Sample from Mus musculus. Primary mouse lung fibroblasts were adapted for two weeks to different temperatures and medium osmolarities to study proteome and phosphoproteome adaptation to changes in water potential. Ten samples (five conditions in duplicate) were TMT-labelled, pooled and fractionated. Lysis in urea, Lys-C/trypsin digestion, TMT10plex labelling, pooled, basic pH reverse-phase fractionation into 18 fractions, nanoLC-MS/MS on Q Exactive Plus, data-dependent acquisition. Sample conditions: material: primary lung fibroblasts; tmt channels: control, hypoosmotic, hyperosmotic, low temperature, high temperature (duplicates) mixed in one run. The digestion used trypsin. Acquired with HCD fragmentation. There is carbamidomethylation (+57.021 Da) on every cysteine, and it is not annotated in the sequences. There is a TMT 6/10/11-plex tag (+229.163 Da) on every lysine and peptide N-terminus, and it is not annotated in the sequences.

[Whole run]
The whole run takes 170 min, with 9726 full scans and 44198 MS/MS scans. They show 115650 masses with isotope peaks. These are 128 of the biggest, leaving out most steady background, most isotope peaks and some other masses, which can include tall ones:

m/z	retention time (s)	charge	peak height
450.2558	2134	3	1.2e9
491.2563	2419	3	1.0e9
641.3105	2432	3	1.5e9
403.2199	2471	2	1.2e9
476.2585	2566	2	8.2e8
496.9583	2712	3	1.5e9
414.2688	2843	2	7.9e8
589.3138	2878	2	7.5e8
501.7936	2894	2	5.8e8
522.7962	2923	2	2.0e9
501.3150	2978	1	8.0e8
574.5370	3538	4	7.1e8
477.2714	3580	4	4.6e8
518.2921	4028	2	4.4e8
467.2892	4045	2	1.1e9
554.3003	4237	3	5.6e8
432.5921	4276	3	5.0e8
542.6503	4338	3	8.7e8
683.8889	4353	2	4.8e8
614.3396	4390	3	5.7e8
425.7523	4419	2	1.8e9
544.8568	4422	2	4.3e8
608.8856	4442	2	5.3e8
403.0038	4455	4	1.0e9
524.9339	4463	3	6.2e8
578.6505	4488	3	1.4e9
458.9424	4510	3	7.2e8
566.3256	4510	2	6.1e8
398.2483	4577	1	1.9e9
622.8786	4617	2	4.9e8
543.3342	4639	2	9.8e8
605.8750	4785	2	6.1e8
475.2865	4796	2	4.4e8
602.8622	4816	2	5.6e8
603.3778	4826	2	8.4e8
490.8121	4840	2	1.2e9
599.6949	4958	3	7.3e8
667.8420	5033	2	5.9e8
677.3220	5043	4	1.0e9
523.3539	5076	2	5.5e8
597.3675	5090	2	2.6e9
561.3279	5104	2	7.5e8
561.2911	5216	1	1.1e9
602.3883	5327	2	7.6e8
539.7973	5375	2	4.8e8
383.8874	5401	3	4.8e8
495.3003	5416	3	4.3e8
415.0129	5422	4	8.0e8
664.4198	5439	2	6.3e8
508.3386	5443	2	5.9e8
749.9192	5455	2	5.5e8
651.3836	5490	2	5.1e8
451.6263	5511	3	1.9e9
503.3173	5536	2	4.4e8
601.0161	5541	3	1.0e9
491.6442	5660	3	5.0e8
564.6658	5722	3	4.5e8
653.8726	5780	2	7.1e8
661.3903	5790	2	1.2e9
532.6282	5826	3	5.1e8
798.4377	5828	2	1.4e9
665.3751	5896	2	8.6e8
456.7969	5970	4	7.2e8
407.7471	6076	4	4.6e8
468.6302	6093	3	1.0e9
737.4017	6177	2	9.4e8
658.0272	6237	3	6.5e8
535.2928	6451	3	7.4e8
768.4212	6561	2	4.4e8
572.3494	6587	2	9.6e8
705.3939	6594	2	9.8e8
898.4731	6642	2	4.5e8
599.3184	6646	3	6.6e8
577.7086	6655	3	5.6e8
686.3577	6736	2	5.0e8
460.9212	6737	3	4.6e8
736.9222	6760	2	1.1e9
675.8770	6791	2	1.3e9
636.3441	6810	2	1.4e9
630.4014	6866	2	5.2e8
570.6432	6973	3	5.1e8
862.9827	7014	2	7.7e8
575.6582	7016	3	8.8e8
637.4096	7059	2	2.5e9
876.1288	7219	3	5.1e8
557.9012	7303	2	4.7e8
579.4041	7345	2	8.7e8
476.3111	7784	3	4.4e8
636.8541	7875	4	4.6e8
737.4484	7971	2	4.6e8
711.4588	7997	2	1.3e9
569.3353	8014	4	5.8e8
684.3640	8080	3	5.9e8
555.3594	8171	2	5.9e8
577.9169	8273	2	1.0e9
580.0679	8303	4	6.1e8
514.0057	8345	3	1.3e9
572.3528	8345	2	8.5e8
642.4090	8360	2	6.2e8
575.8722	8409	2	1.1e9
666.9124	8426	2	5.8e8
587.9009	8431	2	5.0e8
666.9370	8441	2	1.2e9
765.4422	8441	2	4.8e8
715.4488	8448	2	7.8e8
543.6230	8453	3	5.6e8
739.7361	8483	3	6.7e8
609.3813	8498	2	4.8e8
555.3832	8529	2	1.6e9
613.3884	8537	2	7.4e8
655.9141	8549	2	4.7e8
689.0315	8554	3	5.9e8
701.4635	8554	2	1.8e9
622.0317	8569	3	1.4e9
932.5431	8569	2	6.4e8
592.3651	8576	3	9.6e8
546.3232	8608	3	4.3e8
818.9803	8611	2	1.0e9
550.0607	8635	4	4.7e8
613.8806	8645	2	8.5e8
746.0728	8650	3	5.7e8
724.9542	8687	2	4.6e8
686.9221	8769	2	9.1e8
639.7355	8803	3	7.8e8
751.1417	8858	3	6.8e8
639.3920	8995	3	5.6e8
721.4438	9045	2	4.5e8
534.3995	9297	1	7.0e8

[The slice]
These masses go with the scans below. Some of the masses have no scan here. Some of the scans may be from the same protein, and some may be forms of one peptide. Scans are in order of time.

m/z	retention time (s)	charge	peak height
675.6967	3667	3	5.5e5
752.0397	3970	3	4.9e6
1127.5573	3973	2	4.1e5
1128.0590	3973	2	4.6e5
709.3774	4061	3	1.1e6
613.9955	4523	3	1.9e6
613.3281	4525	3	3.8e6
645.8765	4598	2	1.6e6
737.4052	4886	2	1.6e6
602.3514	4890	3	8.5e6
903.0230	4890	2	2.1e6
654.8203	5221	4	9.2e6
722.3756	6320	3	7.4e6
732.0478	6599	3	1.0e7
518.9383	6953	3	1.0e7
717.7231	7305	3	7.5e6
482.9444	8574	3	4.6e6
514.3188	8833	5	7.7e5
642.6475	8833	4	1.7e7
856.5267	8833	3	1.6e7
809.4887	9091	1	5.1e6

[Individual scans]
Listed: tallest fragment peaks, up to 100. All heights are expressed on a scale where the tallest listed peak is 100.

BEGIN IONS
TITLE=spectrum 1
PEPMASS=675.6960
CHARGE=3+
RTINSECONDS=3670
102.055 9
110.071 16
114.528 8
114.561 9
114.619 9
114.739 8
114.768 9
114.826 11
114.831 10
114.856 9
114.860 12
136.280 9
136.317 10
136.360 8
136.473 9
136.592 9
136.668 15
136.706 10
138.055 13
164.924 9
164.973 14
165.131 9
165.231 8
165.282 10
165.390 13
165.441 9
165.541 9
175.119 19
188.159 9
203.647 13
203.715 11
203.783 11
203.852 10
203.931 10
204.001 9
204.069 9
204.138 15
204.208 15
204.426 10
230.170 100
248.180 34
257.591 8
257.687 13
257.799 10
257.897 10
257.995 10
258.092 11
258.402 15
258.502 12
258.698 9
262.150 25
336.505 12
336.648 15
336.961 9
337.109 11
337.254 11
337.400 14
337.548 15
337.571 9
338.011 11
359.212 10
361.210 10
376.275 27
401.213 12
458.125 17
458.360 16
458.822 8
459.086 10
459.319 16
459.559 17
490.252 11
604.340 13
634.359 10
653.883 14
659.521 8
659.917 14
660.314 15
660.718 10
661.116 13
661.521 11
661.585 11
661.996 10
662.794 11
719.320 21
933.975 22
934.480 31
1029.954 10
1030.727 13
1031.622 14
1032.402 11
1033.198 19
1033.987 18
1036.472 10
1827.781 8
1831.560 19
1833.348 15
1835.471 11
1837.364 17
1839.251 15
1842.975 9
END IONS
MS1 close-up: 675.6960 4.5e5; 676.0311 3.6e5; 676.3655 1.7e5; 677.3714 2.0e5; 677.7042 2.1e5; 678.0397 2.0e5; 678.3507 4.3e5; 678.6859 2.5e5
Explained peaks: 102.055: imm E | 230.170: cleaved tag | 361.210: b(1) | 376.275: y(1) | 490.252: b(2) | 634.359: y(3) | 653.883: y(7)^2+ | 719.320: b(4)
Potential peptides:
- MENDESVKEEK (90%)

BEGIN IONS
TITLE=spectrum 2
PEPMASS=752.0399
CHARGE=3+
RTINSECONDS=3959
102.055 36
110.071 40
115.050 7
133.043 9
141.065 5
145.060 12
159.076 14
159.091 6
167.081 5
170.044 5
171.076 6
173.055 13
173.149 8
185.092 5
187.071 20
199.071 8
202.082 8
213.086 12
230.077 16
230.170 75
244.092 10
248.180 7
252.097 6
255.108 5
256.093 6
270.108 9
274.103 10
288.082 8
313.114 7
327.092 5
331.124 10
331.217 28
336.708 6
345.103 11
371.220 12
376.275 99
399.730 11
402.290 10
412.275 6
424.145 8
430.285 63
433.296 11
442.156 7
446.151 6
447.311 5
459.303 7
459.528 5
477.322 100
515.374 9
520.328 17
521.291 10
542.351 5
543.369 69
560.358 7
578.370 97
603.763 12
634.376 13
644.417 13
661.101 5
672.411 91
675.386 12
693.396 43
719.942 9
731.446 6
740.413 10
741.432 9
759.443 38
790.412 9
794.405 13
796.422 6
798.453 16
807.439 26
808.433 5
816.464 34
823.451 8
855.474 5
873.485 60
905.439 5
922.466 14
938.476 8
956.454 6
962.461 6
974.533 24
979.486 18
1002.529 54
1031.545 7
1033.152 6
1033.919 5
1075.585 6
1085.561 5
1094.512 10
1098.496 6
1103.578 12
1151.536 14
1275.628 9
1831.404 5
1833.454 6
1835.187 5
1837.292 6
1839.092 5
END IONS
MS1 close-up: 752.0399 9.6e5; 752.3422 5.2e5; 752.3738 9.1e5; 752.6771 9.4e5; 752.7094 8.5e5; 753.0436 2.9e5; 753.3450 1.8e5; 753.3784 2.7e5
Explained peaks: 102.055: imm E | 115.050: int. GG | 141.065: int. TG-18 | 145.060: int. SG | 159.076: int. TG | 173.055: int. GD | 187.071: int. GE | 202.082: int. SGG | 230.077: int. DN | 230.170: cleaved tag | 244.092: int. GGE | 256.093: int. ESG-18 | 274.103: int. ESG | 288.082: int. DGD | 313.114: int. NDT-18 | 331.124: int. NDT | 331.217: b(1) | 345.103: int. DND | 376.275: y(1) | 402.290: a(2) | 412.275: b(2)-18 | 430.285: b(2) | 446.151: int. DNDT | 477.322: y(2) | 515.374: a(3) | 543.369: b(3) | 560.358: y(3)-18 | 578.370: y(3) | 644.417: a(4) | 672.411: b(4) | 675.386: y(4)-18 | 693.396: y(4) | 731.446: a(5) | 741.432: b(5)-18 | 759.443: b(5) | 790.412: y(5)-17 | 798.453: b(6)-18 | 807.439: y(5) | 816.464: b(6) | 855.474: b(7)-18 | 873.485: b(7) | 905.439: y(6)-17 | 922.466: y(6) | 974.533: a(8) | 979.486: y(7) | 1002.529: b(8) | 1075.585: a(9) | 1085.561: b(9)-18 | 1094.512: y(8) | 1103.578: b(9) | 1151.536: y(9) | 1275.628: b(11)
Potential peptides:
- TVLESGGETGDGDNDTTK (99%)

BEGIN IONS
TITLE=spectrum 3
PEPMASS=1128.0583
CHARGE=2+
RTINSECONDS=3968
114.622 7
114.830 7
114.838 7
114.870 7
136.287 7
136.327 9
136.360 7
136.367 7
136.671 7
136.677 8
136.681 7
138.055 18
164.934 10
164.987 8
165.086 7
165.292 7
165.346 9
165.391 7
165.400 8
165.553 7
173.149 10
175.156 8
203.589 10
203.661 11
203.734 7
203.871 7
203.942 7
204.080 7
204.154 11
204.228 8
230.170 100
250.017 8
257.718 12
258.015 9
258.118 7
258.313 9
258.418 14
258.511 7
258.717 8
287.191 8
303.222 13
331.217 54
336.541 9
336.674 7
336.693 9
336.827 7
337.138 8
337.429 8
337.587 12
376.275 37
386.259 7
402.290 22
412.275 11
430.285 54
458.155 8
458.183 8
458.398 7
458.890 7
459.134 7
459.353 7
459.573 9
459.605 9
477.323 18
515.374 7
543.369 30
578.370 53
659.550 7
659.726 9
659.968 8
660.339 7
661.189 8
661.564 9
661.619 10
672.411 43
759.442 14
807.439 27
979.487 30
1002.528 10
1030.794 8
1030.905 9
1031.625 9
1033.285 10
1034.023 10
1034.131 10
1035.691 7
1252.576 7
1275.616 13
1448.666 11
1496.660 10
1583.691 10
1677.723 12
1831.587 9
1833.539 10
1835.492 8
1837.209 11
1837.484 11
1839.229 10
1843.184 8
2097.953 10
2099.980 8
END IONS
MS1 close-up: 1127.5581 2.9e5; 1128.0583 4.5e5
Explained peaks: 230.170: cleaved tag | 303.222: a(1) | 331.217: b(1) | 376.275: y(1) | 402.290: a(2) | 412.275: b(2)-18 | 430.285: b(2) | 477.323: y(2) | 515.374: a(3) | 543.369: b(3) | 578.370: y(3) | 672.411: b(4) | 759.442: b(5) | 807.439: y(5) | 979.487: y(7) | 1002.528: b(8) | 1252.576: y(10) | 1275.616: b(11)
Potential peptides:
- TVLESGGETGDGDNDTTK isolated at M+1 (99%)

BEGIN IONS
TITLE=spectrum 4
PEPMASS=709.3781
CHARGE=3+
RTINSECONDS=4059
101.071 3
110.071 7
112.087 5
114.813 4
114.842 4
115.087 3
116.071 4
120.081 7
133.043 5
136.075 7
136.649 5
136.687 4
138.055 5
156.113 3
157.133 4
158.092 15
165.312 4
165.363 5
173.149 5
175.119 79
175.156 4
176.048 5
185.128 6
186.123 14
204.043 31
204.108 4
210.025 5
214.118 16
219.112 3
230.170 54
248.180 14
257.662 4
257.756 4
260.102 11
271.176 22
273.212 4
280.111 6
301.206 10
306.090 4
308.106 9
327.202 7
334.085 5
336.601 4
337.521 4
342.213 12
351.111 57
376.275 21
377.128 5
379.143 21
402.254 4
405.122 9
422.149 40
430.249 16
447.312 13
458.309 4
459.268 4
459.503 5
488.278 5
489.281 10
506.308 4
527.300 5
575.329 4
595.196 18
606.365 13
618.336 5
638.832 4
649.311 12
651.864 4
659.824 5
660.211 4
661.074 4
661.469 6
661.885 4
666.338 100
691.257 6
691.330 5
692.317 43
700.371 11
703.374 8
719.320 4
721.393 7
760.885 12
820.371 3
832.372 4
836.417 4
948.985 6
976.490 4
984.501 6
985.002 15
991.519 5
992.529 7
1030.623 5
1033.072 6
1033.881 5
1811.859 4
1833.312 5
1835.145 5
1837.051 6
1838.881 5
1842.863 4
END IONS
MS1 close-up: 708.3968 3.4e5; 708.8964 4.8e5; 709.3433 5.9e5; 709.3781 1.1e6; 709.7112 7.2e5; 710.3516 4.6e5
Explained peaks: 133.043: imm C(cam) | 230.170: cleaved tag | 273.212: a(1) | 301.206: b(1) | 376.275: y(1) | 402.254: a(2) | 430.249: b(2) | 606.365: y(3) | 691.330: a(4) | 703.374: b(8)^2+ | 719.320: b(4) | 721.393: y(4) | 760.885: b(9)^2+ | 820.371: b(5) | 836.417: y(5)
Potential peptides:
- AECETLKDDTEK (90%)

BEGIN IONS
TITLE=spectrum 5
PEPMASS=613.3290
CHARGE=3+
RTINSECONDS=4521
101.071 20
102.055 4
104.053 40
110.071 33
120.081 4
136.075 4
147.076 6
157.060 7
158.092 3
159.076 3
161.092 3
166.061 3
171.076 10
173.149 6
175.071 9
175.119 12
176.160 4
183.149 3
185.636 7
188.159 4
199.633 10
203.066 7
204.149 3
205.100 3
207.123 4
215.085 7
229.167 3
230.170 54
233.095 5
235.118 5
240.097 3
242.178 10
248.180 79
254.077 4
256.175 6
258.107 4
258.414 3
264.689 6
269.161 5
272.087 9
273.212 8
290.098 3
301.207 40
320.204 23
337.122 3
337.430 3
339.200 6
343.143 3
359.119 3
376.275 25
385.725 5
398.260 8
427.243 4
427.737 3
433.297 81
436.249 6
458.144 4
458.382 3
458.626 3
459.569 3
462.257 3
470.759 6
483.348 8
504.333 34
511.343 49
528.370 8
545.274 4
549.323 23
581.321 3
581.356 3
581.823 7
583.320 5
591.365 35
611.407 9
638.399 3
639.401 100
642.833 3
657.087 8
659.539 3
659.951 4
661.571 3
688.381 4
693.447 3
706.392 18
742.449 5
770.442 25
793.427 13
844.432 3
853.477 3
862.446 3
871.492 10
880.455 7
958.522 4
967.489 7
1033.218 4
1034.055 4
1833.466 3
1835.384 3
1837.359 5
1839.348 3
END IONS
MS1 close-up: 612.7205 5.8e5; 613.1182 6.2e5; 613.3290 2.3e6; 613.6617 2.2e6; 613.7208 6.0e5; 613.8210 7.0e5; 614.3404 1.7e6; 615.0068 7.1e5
Explained peaks: 101.071: imm Q | 104.053: imm M | 147.076: int. SS-28 | 157.060: int. SS-18 | 159.076: int. SA | 175.071: int. SS | 203.066: int. SD | 205.100: int. MT-28 | 215.085: int. MT-18 | 230.170: cleaved tag | 233.095: int. MT | 272.087: int. SSD-18 | 273.212: a(1) | 290.098: int. SSD | 301.207: b(1) | 339.200: int. PLQ | 376.275: y(1) | 398.260: b(2) | 433.297: y(2) | 483.348: a(3) | 504.333: y(3) | 511.343: b(3) | 591.365: y(4) | 611.407: a(4) | 639.401: b(4) | 688.381: y(5)-18 | 706.392: y(5) | 742.449: a(5) | 770.442: b(5) | 793.427: y(6) | 853.477: b(6)-18 | 862.446: y(7)-18 | 871.492: b(6) | 880.455: y(7) | 958.522: b(7) | 967.489: y(8)
Potential peptides:
- APLQMTSSSDSAGK (99%)

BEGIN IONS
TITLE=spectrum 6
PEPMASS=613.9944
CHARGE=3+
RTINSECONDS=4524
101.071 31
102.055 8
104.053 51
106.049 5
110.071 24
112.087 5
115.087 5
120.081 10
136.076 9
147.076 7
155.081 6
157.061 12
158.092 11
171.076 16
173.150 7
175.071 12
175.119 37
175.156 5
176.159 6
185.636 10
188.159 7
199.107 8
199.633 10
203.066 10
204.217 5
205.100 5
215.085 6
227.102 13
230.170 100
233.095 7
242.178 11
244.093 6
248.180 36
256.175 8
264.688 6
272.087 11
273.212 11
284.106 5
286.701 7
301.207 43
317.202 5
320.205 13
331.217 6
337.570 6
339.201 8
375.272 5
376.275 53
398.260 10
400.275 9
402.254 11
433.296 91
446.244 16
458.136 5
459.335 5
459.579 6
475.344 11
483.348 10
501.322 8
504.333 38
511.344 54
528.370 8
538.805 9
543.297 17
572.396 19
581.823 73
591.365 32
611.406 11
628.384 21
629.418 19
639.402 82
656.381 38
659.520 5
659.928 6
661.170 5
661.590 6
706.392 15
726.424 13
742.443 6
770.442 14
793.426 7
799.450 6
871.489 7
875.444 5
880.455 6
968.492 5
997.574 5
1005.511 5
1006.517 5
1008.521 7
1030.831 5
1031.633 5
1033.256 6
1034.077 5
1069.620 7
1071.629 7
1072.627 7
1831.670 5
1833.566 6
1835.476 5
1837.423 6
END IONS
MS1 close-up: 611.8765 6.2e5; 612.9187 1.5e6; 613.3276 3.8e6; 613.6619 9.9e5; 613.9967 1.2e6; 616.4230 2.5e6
Explained peaks: 101.071: imm Q | 104.053: imm M | 230.170: cleaved tag | 273.212: a(1) | 301.207: b(1) | 339.201: int. PLQ | 376.275: y(1) | 398.260: b(2) | 433.296: y(2) | 483.348: a(3) | 504.333: y(3) | 511.344: b(3) | 591.365: y(4) | 611.406: a(4) | 639.402: b(4) | 706.392: y(5) | 742.443: a(5) | 770.442: b(5) | 793.426: y(6) | 871.489: b(6) | 880.455: y(7)
Potential peptides:
- APLQMTSSSDSAGK isolated at M+2 (99%)

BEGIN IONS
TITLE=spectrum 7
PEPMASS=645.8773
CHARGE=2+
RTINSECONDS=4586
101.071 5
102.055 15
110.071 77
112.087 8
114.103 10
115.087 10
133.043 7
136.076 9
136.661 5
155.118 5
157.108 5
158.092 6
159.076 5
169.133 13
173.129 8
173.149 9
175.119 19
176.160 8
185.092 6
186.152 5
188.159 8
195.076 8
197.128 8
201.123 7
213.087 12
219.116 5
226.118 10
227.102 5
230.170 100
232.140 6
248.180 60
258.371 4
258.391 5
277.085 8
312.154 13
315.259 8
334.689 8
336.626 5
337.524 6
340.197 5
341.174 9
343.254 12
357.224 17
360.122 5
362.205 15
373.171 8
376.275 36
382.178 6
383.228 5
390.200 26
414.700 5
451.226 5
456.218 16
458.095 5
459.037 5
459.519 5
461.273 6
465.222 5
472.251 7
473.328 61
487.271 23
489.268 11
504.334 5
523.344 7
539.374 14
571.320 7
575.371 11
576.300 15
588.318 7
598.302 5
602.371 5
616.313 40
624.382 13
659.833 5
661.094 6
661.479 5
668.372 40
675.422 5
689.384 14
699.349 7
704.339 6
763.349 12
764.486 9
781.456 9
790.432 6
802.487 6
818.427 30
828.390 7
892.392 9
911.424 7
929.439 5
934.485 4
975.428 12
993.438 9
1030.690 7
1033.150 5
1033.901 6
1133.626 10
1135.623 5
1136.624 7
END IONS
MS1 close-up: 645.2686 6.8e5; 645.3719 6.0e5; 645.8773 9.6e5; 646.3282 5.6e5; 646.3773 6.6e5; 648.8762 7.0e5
Explained peaks: 102.055: imm E | 133.043: imm C(cam) | 230.170: cleaved tag | 362.205: a(1) | 376.275: y(1) | 390.200: b(1) | 461.273: a(2) | 473.328: y(2) | 489.268: b(2) | 576.300: b(3) | 602.371: y(3) | 689.384: b(4) | 790.432: a(5) | 802.487: y(5) | 818.427: b(5)
Potential peptides:
- CVSLEPK (99%)

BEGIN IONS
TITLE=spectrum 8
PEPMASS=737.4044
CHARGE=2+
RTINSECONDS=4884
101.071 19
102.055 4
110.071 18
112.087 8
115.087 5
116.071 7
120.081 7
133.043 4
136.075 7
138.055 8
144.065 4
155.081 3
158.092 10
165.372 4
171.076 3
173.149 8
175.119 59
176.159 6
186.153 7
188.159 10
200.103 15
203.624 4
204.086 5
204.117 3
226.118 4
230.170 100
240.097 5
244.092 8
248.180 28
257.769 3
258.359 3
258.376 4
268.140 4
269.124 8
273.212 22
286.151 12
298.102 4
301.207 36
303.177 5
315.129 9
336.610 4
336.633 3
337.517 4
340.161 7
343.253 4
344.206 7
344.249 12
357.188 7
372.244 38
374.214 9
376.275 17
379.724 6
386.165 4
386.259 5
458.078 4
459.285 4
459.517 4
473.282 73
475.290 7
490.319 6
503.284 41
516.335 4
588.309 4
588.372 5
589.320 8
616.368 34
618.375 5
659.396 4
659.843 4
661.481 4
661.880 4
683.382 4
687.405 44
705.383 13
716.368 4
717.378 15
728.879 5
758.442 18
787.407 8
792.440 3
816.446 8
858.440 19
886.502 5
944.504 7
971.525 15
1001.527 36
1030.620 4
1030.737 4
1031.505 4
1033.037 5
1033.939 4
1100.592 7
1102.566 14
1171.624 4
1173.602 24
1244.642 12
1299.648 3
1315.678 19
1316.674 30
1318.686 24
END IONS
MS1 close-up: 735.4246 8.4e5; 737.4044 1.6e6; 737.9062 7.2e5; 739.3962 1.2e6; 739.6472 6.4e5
Explained peaks: 101.071: imm Q | 112.087: imm R-17 | 158.092: y(1)-17 | 175.119: y(1) | 200.103: int. AQ | 230.170: cleaved tag | 244.092: int. QD | 273.212: a(1) | 286.151: y(2)-17 | 301.207: b(1) | 303.177: y(2) | 315.129: int. AQD | 344.249: a(2) | 357.188: y(3)-17 | 372.244: b(2) | 374.214: y(3) | 386.165: int. AAQD | 473.282: y(4) | 475.290: a(3) | 503.284: b(3) | 588.309: y(5) | 588.372: a(4) | 616.368: b(4) | 687.405: b(5) | 716.368: y(6) | 758.442: b(6) | 787.407: y(7) | 858.440: y(8) | 886.502: b(7) | 971.525: y(9) | 1001.527: b(8) | 1100.592: b(9) | 1102.566: y(10) | 1171.624: b(10) | 1173.602: y(11)
Potential peptides:
- AAMLAAQDVAQR (99%)

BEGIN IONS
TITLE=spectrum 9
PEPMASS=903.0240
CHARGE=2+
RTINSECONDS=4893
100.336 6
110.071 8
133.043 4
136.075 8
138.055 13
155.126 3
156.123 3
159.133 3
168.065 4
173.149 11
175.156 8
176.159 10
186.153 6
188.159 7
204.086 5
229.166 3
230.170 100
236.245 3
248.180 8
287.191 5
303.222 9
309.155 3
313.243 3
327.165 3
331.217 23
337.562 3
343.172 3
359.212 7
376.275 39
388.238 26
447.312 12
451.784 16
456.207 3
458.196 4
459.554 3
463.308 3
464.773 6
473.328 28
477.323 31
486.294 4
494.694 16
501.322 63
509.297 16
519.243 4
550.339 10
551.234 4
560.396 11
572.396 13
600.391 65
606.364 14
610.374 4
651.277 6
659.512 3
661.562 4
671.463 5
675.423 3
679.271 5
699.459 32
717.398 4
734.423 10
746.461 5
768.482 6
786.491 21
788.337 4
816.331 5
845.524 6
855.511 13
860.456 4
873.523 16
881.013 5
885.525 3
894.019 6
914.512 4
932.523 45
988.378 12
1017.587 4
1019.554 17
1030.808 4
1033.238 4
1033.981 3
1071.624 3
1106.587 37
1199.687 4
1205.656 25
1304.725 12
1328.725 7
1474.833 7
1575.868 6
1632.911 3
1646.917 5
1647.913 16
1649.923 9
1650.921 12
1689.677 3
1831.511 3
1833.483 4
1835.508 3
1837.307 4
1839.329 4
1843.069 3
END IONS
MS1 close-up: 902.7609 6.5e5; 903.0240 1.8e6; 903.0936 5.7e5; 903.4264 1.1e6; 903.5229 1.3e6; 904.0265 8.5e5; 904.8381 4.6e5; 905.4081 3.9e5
Explained peaks: 230.170: cleaved tag | 303.222: a(1) | 309.155: int. PTQ-18 | 327.165: int. PTQ | 331.217: b(1) | 376.275: y(1) | 388.238: b(2) | 456.207: int. PTQE | 473.328: a(3) | 477.323: y(2) | 501.322: b(3) | 572.396: a(4) | 600.391: b(4) | 606.364: y(3) | 671.463: a(5) | 699.459: b(5) | 717.398: y(4)-17 | 734.423: y(4) | 768.482: b(6)-18 | 786.491: b(6) | 845.524: a(7) | 855.511: b(7)-18 | 873.523: b(7) | 894.019: p-18^2+ | 914.512: y(6)-18 | 932.523: y(6) | 1019.554: y(7) | 1071.624: b(9) | 1106.587: y(8) | 1199.687: b(10) | 1205.656: y(9) | 1304.725: y(10) | 1328.725: b(11) | 1474.833: y(12)
Potential peptides:
- TGLVVSSPTQETK (99%)

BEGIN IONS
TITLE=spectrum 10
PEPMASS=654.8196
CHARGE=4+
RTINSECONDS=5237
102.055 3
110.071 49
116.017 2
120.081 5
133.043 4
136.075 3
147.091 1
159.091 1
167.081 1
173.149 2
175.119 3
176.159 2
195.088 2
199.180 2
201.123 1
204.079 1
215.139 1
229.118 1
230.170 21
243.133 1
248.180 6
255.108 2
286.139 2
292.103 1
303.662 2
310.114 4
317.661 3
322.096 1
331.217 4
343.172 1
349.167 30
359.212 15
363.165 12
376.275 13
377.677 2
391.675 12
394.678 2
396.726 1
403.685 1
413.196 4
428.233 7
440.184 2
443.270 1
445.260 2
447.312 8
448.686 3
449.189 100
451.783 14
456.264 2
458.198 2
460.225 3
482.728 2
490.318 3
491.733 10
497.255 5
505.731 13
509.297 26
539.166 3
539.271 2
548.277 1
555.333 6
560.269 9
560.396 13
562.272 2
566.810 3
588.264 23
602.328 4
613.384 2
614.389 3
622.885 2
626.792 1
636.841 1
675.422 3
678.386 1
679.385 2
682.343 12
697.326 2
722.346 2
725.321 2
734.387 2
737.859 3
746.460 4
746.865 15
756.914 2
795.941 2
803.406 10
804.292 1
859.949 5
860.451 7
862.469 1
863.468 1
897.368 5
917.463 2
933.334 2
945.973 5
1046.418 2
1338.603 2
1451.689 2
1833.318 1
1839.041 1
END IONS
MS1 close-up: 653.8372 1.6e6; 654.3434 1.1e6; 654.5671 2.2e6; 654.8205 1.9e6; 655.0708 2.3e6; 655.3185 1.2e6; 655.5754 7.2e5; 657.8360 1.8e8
Explained peaks: no ion series assigned
Potential peptides: unassigned

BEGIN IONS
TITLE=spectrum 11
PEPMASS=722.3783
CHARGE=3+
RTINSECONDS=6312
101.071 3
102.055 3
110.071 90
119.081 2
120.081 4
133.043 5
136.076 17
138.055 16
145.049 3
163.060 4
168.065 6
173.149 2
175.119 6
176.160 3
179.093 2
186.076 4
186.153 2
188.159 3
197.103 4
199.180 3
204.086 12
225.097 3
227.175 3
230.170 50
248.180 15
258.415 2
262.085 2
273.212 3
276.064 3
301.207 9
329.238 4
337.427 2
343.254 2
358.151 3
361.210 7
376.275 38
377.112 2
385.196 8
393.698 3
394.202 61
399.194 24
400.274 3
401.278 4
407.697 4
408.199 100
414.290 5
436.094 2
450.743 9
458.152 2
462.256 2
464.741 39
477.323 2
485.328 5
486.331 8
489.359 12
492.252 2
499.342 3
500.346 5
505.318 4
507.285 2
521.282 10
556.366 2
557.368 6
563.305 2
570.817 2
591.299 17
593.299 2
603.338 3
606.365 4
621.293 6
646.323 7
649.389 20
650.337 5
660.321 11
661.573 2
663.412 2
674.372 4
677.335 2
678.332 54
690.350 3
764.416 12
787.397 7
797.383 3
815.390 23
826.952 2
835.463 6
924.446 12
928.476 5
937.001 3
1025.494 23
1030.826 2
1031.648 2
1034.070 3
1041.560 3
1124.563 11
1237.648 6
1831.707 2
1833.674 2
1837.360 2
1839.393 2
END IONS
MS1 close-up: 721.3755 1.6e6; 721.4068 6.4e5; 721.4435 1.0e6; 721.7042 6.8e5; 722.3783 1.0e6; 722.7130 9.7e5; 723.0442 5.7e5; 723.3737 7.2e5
Explained peaks: 102.055: imm E | 110.071: imm H | 133.043: imm C(cam) | 197.103: int. SH-28 | 199.180: int. LL-28 | 225.097: int. SH | 227.175: int. LL | 230.170: cleaved tag | 262.085: int. TC | 276.064: int. CD | 361.210: b(1) | 376.275: y(1) | 377.112: int. TCD | 399.194: b(5)-18^2+ | 408.199: b(5)^2+ | 436.094: int. CDC | 462.256: b(2) | 464.741: b(6)^2+ | 489.359: y(2) | 521.282: b(7)^2+ | 563.305: a(3) | 570.817: b(8)^2+ | 591.299: b(3) | 649.389: y(3) | 650.337: a(4) | 660.321: b(4)-18 | 678.332: b(4) | 764.416: y(4) | 787.397: a(5) | 797.383: b(5)-18 | 815.390: b(5) | 924.446: y(5) | 928.476: b(6) | 1025.494: y(6) | 1041.560: b(7) | 1124.563: y(7) | 1237.648: y(8)
Potential peptides:
- MTESHLLVTCDCLK (99%)

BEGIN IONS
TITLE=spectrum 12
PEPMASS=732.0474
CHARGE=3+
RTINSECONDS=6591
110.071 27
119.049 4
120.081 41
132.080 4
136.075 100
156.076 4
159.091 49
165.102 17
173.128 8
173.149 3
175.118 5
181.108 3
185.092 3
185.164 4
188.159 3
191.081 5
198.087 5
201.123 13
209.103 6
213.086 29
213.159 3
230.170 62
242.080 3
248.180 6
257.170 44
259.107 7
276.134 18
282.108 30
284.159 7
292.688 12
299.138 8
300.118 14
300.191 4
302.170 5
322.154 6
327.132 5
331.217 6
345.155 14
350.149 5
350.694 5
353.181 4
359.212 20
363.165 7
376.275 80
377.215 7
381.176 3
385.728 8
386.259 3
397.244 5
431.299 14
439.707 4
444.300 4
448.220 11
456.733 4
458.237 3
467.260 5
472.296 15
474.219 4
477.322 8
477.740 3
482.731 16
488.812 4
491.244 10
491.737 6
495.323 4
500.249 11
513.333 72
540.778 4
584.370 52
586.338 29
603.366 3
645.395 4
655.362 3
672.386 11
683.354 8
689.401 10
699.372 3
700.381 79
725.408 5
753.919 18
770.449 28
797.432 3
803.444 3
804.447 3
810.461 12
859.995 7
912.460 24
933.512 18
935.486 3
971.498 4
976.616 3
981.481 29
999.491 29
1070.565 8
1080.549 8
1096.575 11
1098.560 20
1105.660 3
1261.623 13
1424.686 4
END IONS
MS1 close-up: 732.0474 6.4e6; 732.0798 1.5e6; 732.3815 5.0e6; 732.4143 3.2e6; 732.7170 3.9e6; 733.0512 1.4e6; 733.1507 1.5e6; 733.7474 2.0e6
Explained peaks: 110.071: imm H | 136.075: imm Y | 159.091: imm W | 181.108: int. AH-28 | 185.092: int. PD-28 | 209.103: int. AH | 213.086: int. PD | 230.170: cleaved tag | 257.170: y(2)^2+ | 282.108: int. PDS-18 | 292.688: y(3)^2+ | 299.138: int. YY-28 | 300.118: int. PDS | 322.154: int. YW-28 | 327.132: int. YY | 331.217: a(1) | 350.149: int. YW | 359.212: b(1) | 376.275: y(1) | 377.215: y(4)-17^2+ | 385.728: y(4)^2+ | 444.300: a(2) | 467.260: y(5)^2+ | 472.296: b(2) | 495.323: y(2)-18 | 513.333: y(2) | 584.370: y(3) | 586.338: b(3) | 672.386: a(4) | 683.354: b(4)-17 | 700.381: b(4) | 770.449: y(4) | 797.432: b(5) | 912.460: b(6) | 933.512: y(5) | 971.498: a(7) | 981.481: b(7)-18 | 999.491: b(7) | 1070.565: a(8) | 1080.549: b(8)-18 | 1096.575: y(6) | 1098.560: b(8) | 1261.623: b(9) | 1424.686: b(10)
Potential peptides:
- EINNPDSVYYWAHK (99%)

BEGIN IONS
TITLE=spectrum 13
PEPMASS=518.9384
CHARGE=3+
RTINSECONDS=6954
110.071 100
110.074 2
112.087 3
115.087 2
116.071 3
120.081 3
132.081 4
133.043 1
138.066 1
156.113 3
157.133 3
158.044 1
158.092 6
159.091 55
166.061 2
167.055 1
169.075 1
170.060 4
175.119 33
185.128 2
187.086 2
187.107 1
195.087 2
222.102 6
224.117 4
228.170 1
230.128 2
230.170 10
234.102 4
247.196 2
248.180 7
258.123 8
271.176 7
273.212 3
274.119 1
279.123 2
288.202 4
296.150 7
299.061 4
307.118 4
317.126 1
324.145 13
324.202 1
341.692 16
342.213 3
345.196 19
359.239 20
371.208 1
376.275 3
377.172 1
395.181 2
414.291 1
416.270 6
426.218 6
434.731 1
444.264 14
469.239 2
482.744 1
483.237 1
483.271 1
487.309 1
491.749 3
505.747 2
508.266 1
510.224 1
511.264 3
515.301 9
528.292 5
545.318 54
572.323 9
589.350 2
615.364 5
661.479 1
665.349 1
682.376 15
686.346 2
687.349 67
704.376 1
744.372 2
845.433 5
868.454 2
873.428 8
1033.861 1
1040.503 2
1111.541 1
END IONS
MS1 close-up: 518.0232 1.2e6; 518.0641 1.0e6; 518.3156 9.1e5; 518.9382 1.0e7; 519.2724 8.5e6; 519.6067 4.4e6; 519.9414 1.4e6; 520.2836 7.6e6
Explained peaks: 110.071: imm H | 112.087: imm R-17 | 157.133: int. AL-28 | 158.092: y(1)-17 | 159.091: imm W | 175.119: y(1) | 185.128: int. AL | 230.128: int. WA-28 | 230.170: cleaved tag | 258.123: int. WA | 271.176: y(2)-17 | 288.202: y(2) | 296.150: int. WH-28 | 324.145: int. WH | 341.692: y(5)^2+ | 342.213: y(3)-17 | 345.196: b(1) | 359.239: y(3) | 371.208: int. WAL | 395.181: int. HWA | 416.270: a(2) | 426.218: y(6)-17^2+ | 434.731: y(6)^2+ | 444.264: b(2) | 483.237: y(7)-18^2+ | 487.309: a(3) | 505.747: b(7)^2+ | 508.266: int. HWAL | 510.224: int. WHW | 515.301: b(3) | 528.292: y(4)-17 | 545.318: y(4) | 572.323: b(4) | 665.349: y(5)-17 | 682.376: y(5) | 687.349: b(5) | 845.433: a(6) | 868.454: y(6) | 873.428: b(6) | 1040.503: y(8) | 1111.541: y(9)
Potential peptides:
- DVAGDWHWALR (99%)

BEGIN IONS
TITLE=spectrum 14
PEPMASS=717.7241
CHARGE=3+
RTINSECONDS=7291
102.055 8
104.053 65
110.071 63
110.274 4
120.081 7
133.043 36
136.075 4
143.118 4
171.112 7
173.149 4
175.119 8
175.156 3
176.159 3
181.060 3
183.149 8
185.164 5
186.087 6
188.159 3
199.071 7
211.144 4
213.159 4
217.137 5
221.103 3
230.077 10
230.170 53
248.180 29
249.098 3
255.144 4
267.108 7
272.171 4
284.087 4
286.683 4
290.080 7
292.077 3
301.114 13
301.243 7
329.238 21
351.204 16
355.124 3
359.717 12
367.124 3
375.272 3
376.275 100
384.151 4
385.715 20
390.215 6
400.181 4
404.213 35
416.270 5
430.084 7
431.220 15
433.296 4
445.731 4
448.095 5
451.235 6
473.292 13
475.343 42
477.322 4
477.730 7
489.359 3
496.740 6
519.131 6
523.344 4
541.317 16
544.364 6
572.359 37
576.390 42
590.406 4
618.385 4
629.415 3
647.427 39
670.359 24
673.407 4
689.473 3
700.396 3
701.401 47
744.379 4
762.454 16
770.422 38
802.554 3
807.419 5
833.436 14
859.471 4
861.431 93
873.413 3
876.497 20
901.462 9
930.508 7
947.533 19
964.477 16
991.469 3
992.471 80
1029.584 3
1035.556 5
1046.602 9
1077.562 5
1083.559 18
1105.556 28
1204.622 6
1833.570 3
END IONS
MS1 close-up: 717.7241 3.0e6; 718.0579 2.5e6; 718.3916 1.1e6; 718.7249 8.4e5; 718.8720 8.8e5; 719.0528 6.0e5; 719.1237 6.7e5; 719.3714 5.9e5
Explained peaks: 102.055: imm E | 104.053: imm M | 133.043: imm C(cam) | 143.118: int. VA-28 | 171.112: int. VA | 185.164: int. IV-28 | 186.087: int. AN | 213.159: int. IV | 230.077: int. ND | 230.170: cleaved tag | 290.080: int. EC | 292.077: int. CM | 301.114: int. AND | 301.243: a(1) | 329.238: b(1) | 376.275: y(1) | 400.181: int. VAND | 416.270: b(2) | 473.292: b(3) | 475.343: y(2) | 544.364: a(4) | 572.359: b(4) | 576.390: y(3) | 629.415: y(4)-18 | 647.427: y(4) | 673.407: a(5) | 701.401: b(5) | 762.454: y(5) | 833.436: a(6) | 859.471: y(6)-17 | 861.431: b(6) | 876.497: y(6) | 930.508: y(7)-17 | 947.533: y(7) | 964.477: a(7) | 992.471: b(7) | 1029.584: y(8)-17 | 1046.602: y(8) | 1077.562: a(8) | 1105.556: b(8) | 1204.622: b(9)
Potential peptides:
- VSGVECMIVANDATVK (99%)

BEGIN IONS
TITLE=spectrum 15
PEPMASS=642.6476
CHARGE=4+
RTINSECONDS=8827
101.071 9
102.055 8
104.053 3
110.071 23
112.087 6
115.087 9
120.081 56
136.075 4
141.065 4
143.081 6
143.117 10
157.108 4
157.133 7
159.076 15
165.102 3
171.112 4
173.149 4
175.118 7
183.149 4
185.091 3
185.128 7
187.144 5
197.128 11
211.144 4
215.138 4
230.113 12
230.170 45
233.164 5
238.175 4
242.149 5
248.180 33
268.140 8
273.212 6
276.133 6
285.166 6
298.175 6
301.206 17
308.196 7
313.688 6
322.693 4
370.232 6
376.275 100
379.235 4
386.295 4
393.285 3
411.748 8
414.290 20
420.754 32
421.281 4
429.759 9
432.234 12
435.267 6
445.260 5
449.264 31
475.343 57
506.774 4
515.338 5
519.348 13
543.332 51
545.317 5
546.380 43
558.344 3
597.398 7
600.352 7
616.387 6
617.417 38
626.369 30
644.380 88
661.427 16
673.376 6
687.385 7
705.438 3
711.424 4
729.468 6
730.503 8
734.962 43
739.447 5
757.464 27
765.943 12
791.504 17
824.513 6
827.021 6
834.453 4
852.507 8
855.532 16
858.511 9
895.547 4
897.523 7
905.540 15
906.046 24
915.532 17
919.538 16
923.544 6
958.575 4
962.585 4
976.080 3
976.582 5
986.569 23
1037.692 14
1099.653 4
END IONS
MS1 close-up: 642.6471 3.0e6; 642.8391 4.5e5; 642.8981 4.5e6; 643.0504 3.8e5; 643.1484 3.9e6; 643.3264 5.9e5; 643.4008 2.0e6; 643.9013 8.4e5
Explained peaks: 101.071: imm Q | 102.055: imm E | 112.087: imm R-17 | 115.087: int. AA-28 | 120.081: imm F | 141.065: int. TG-18 | 143.081: int. AA | 143.117: int. AV-28 | 157.133: int. AL-28 | 159.076: int. TG | 171.112: int. AV | 183.149: int. PL-28 | 185.128: int. AL | 187.144: int. TL-28 | 197.128: int. TL-18 | 211.144: int. PL | 215.138: int. TL | 230.113: int. TGA | 230.170: cleaved tag | 238.175: y(2)^2+ | 242.149: int. GAL | 273.212: a(1) | 276.133: int. FQ | 285.166: int. QR | 301.206: b(1) | 308.196: int. PPL | 376.275: y(1) | 386.295: a(2) | 414.290: b(2) | 421.281: int. PPLI | 432.234: int. FQR | 475.343: y(2) | 515.338: a(3) | 519.348: y(8)^2+ | 543.332: b(3) | 545.317: int. LFQR | 546.380: y(3) | 597.398: y(9)^2+ | 616.387: a(4) | 617.417: y(4) | 626.369: b(4)-18 | 644.380: b(4) | 661.427: y(10)^2+ | 729.468: a(5) | 730.503: y(5) | 734.962: y(11)^2+ | 739.447: b(5)-18 | 757.464: b(5) | 765.943: b(12)^2+ | 791.504: y(12)^2+ | 827.021: y(13)^2+ | 855.532: y(14)^2+ | 858.511: b(6) | 897.523: b(7)-18 | 915.532: b(7) | 919.538: b(15)^2+ | 958.575: a(8) | 976.080: b(16)^2+ | 976.582: b(16)^2+ 13C | 986.569: b(8) | 1037.692: y(8) | 1099.653: b(9)
Potential peptides:
- ALETLTGALFQRPPLIAAVK (99%)

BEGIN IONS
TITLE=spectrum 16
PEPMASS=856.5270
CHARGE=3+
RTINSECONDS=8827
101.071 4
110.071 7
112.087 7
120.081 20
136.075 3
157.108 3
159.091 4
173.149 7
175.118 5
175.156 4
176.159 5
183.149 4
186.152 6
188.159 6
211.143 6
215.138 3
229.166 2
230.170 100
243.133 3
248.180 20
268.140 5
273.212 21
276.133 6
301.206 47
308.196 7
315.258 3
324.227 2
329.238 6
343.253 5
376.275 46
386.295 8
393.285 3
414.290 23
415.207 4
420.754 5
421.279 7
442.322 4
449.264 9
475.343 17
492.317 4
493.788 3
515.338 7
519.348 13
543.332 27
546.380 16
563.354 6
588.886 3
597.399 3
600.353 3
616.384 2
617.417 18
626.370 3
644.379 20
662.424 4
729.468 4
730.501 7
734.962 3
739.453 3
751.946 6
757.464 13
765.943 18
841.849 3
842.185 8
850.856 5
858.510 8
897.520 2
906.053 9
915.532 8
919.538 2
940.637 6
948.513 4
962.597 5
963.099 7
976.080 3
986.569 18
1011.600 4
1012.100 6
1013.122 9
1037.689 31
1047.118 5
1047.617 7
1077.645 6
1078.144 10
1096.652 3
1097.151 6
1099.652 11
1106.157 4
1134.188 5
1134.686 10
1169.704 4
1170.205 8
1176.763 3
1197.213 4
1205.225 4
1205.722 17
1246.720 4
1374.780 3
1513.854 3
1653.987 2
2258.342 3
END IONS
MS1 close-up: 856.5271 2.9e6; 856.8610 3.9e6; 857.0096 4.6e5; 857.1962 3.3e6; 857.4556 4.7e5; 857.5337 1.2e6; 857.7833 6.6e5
The same neutral mass as scan 15, in a different charge state and at about the same time. The peaks in common include that scan's y(2), y(3), y(4), y(5), y(8), y(8)^2+, y(9)^2+ and y(11)^2+.
Explained peaks: 101.071: imm Q | 112.087: imm R-17 | 120.081: imm F | 183.149: int. PL-28 | 211.143: int. PL | 215.138: int. TL | 230.170: cleaved tag | 243.133: int. LE | 273.212: a(1) | 276.133: int. FQ | 301.206: b(1) | 308.196: int. PPL | 324.227: int. PLI | 376.275: y(1) | 386.295: a(2) | 414.290: b(2) | 421.279: int. PPLI | 475.343: y(2) | 492.317: int. PPLIA | 515.338: a(3) | 519.348: y(8)^2+ | 543.332: b(3) | 546.380: y(3) | 563.354: int. PPLIAA | 588.886: y(9)-17^2+ | 597.399: y(9)^2+ | 616.384: a(4) | 617.417: y(4) | 626.370: b(4)-18 | 644.379: b(4) | 729.468: a(5) | 730.501: y(5) | 734.962: y(11)^2+ | 739.453: b(5)-18 | 757.464: b(5) | 765.943: b(12)^2+ | 850.856: p-17^3+ | 858.510: b(6) | 897.520: b(7)-18 | 906.053: y(15)^2+ | 915.532: b(7) | 919.538: b(15)^2+ | 940.637: y(7) | 962.597: y(16)^2+ | 963.099: y(16)^2+ 13C | 976.080: b(16)^2+ | 986.569: b(8) | 1011.600: b(17)^2+ | 1012.100: b(17)^2+ 13C | 1013.122: y(17)^2+ | 1037.689: y(8) | 1047.118: b(18)^2+ | 1047.617: b(18)^2+ 13C | 1077.645: y(18)^2+ | 1078.144: y(18)^2+ 13C | 1096.652: b(19)^2+ | 1097.151: b(19)^2+ 13C | 1099.652: b(9) | 1134.188: y(19)^2+ | 1134.686: y(19)^2+ 13C | 1176.763: y(9)-17 | 1246.720: b(10) | 1374.780: b(11) | 1513.854: b(12)-17
Potential peptides:
- ALETLTGALFQRPPLIAAVK (99%)

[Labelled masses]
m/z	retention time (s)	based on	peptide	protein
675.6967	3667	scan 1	MENDESVKEEK	Myef2
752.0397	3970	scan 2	TVLESGGETGDGDNDTTK	Dkc1
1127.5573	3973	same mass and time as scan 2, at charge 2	TVLESGGETGDGDNDTTK	Dkc1
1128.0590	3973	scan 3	TVLESGGETGDGDNDTTK isolated at M+1	Dkc1
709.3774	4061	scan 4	AECETLKDDTEK	Epb41l5
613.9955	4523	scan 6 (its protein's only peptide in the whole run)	APLQMTSSSDSAGK isolated at M+2	Ccdc9b (rests on one peptide)
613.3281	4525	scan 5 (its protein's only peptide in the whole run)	APLQMTSSSDSAGK	Ccdc9b (rests on one peptide)
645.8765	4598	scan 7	CVSLEPK	Unc45a
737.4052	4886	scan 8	AAMLAAQDVAQR	Rps14
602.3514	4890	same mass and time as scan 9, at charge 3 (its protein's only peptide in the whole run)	TGLVVSSPTQETK	Tmem19 (rests on one peptide)
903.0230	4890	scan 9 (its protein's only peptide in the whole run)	TGLVVSSPTQETK	Tmem19 (rests on one peptide)
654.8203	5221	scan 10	unlabelled	-
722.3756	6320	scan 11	MTESHLLVTCDCLK	Appl1
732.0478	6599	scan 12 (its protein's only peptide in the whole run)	EINNPDSVYYWAHK	Dhps (rests on one peptide)
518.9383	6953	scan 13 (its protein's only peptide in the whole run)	DVAGDWHWALR	Spns1 (rests on one peptide)
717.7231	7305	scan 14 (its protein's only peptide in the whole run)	VSGVECMIVANDATVK	Mccc2 (rests on one peptide)
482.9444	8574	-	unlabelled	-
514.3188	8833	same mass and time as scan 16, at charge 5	ALETLTGALFQRPPLIAAVK	Dkc1
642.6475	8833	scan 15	ALETLTGALFQRPPLIAAVK	Dkc1
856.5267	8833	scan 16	ALETLTGALFQRPPLIAAVK	Dkc1
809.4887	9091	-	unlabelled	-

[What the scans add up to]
- Scans 2, 3, 15 and 16: 2 peptides of H/ACA ribonucleoprotein complex subunit DKC1 (Dkc1, Q9ESX5). These scans cover residues 172-191 and 477-494 of its 509 residues.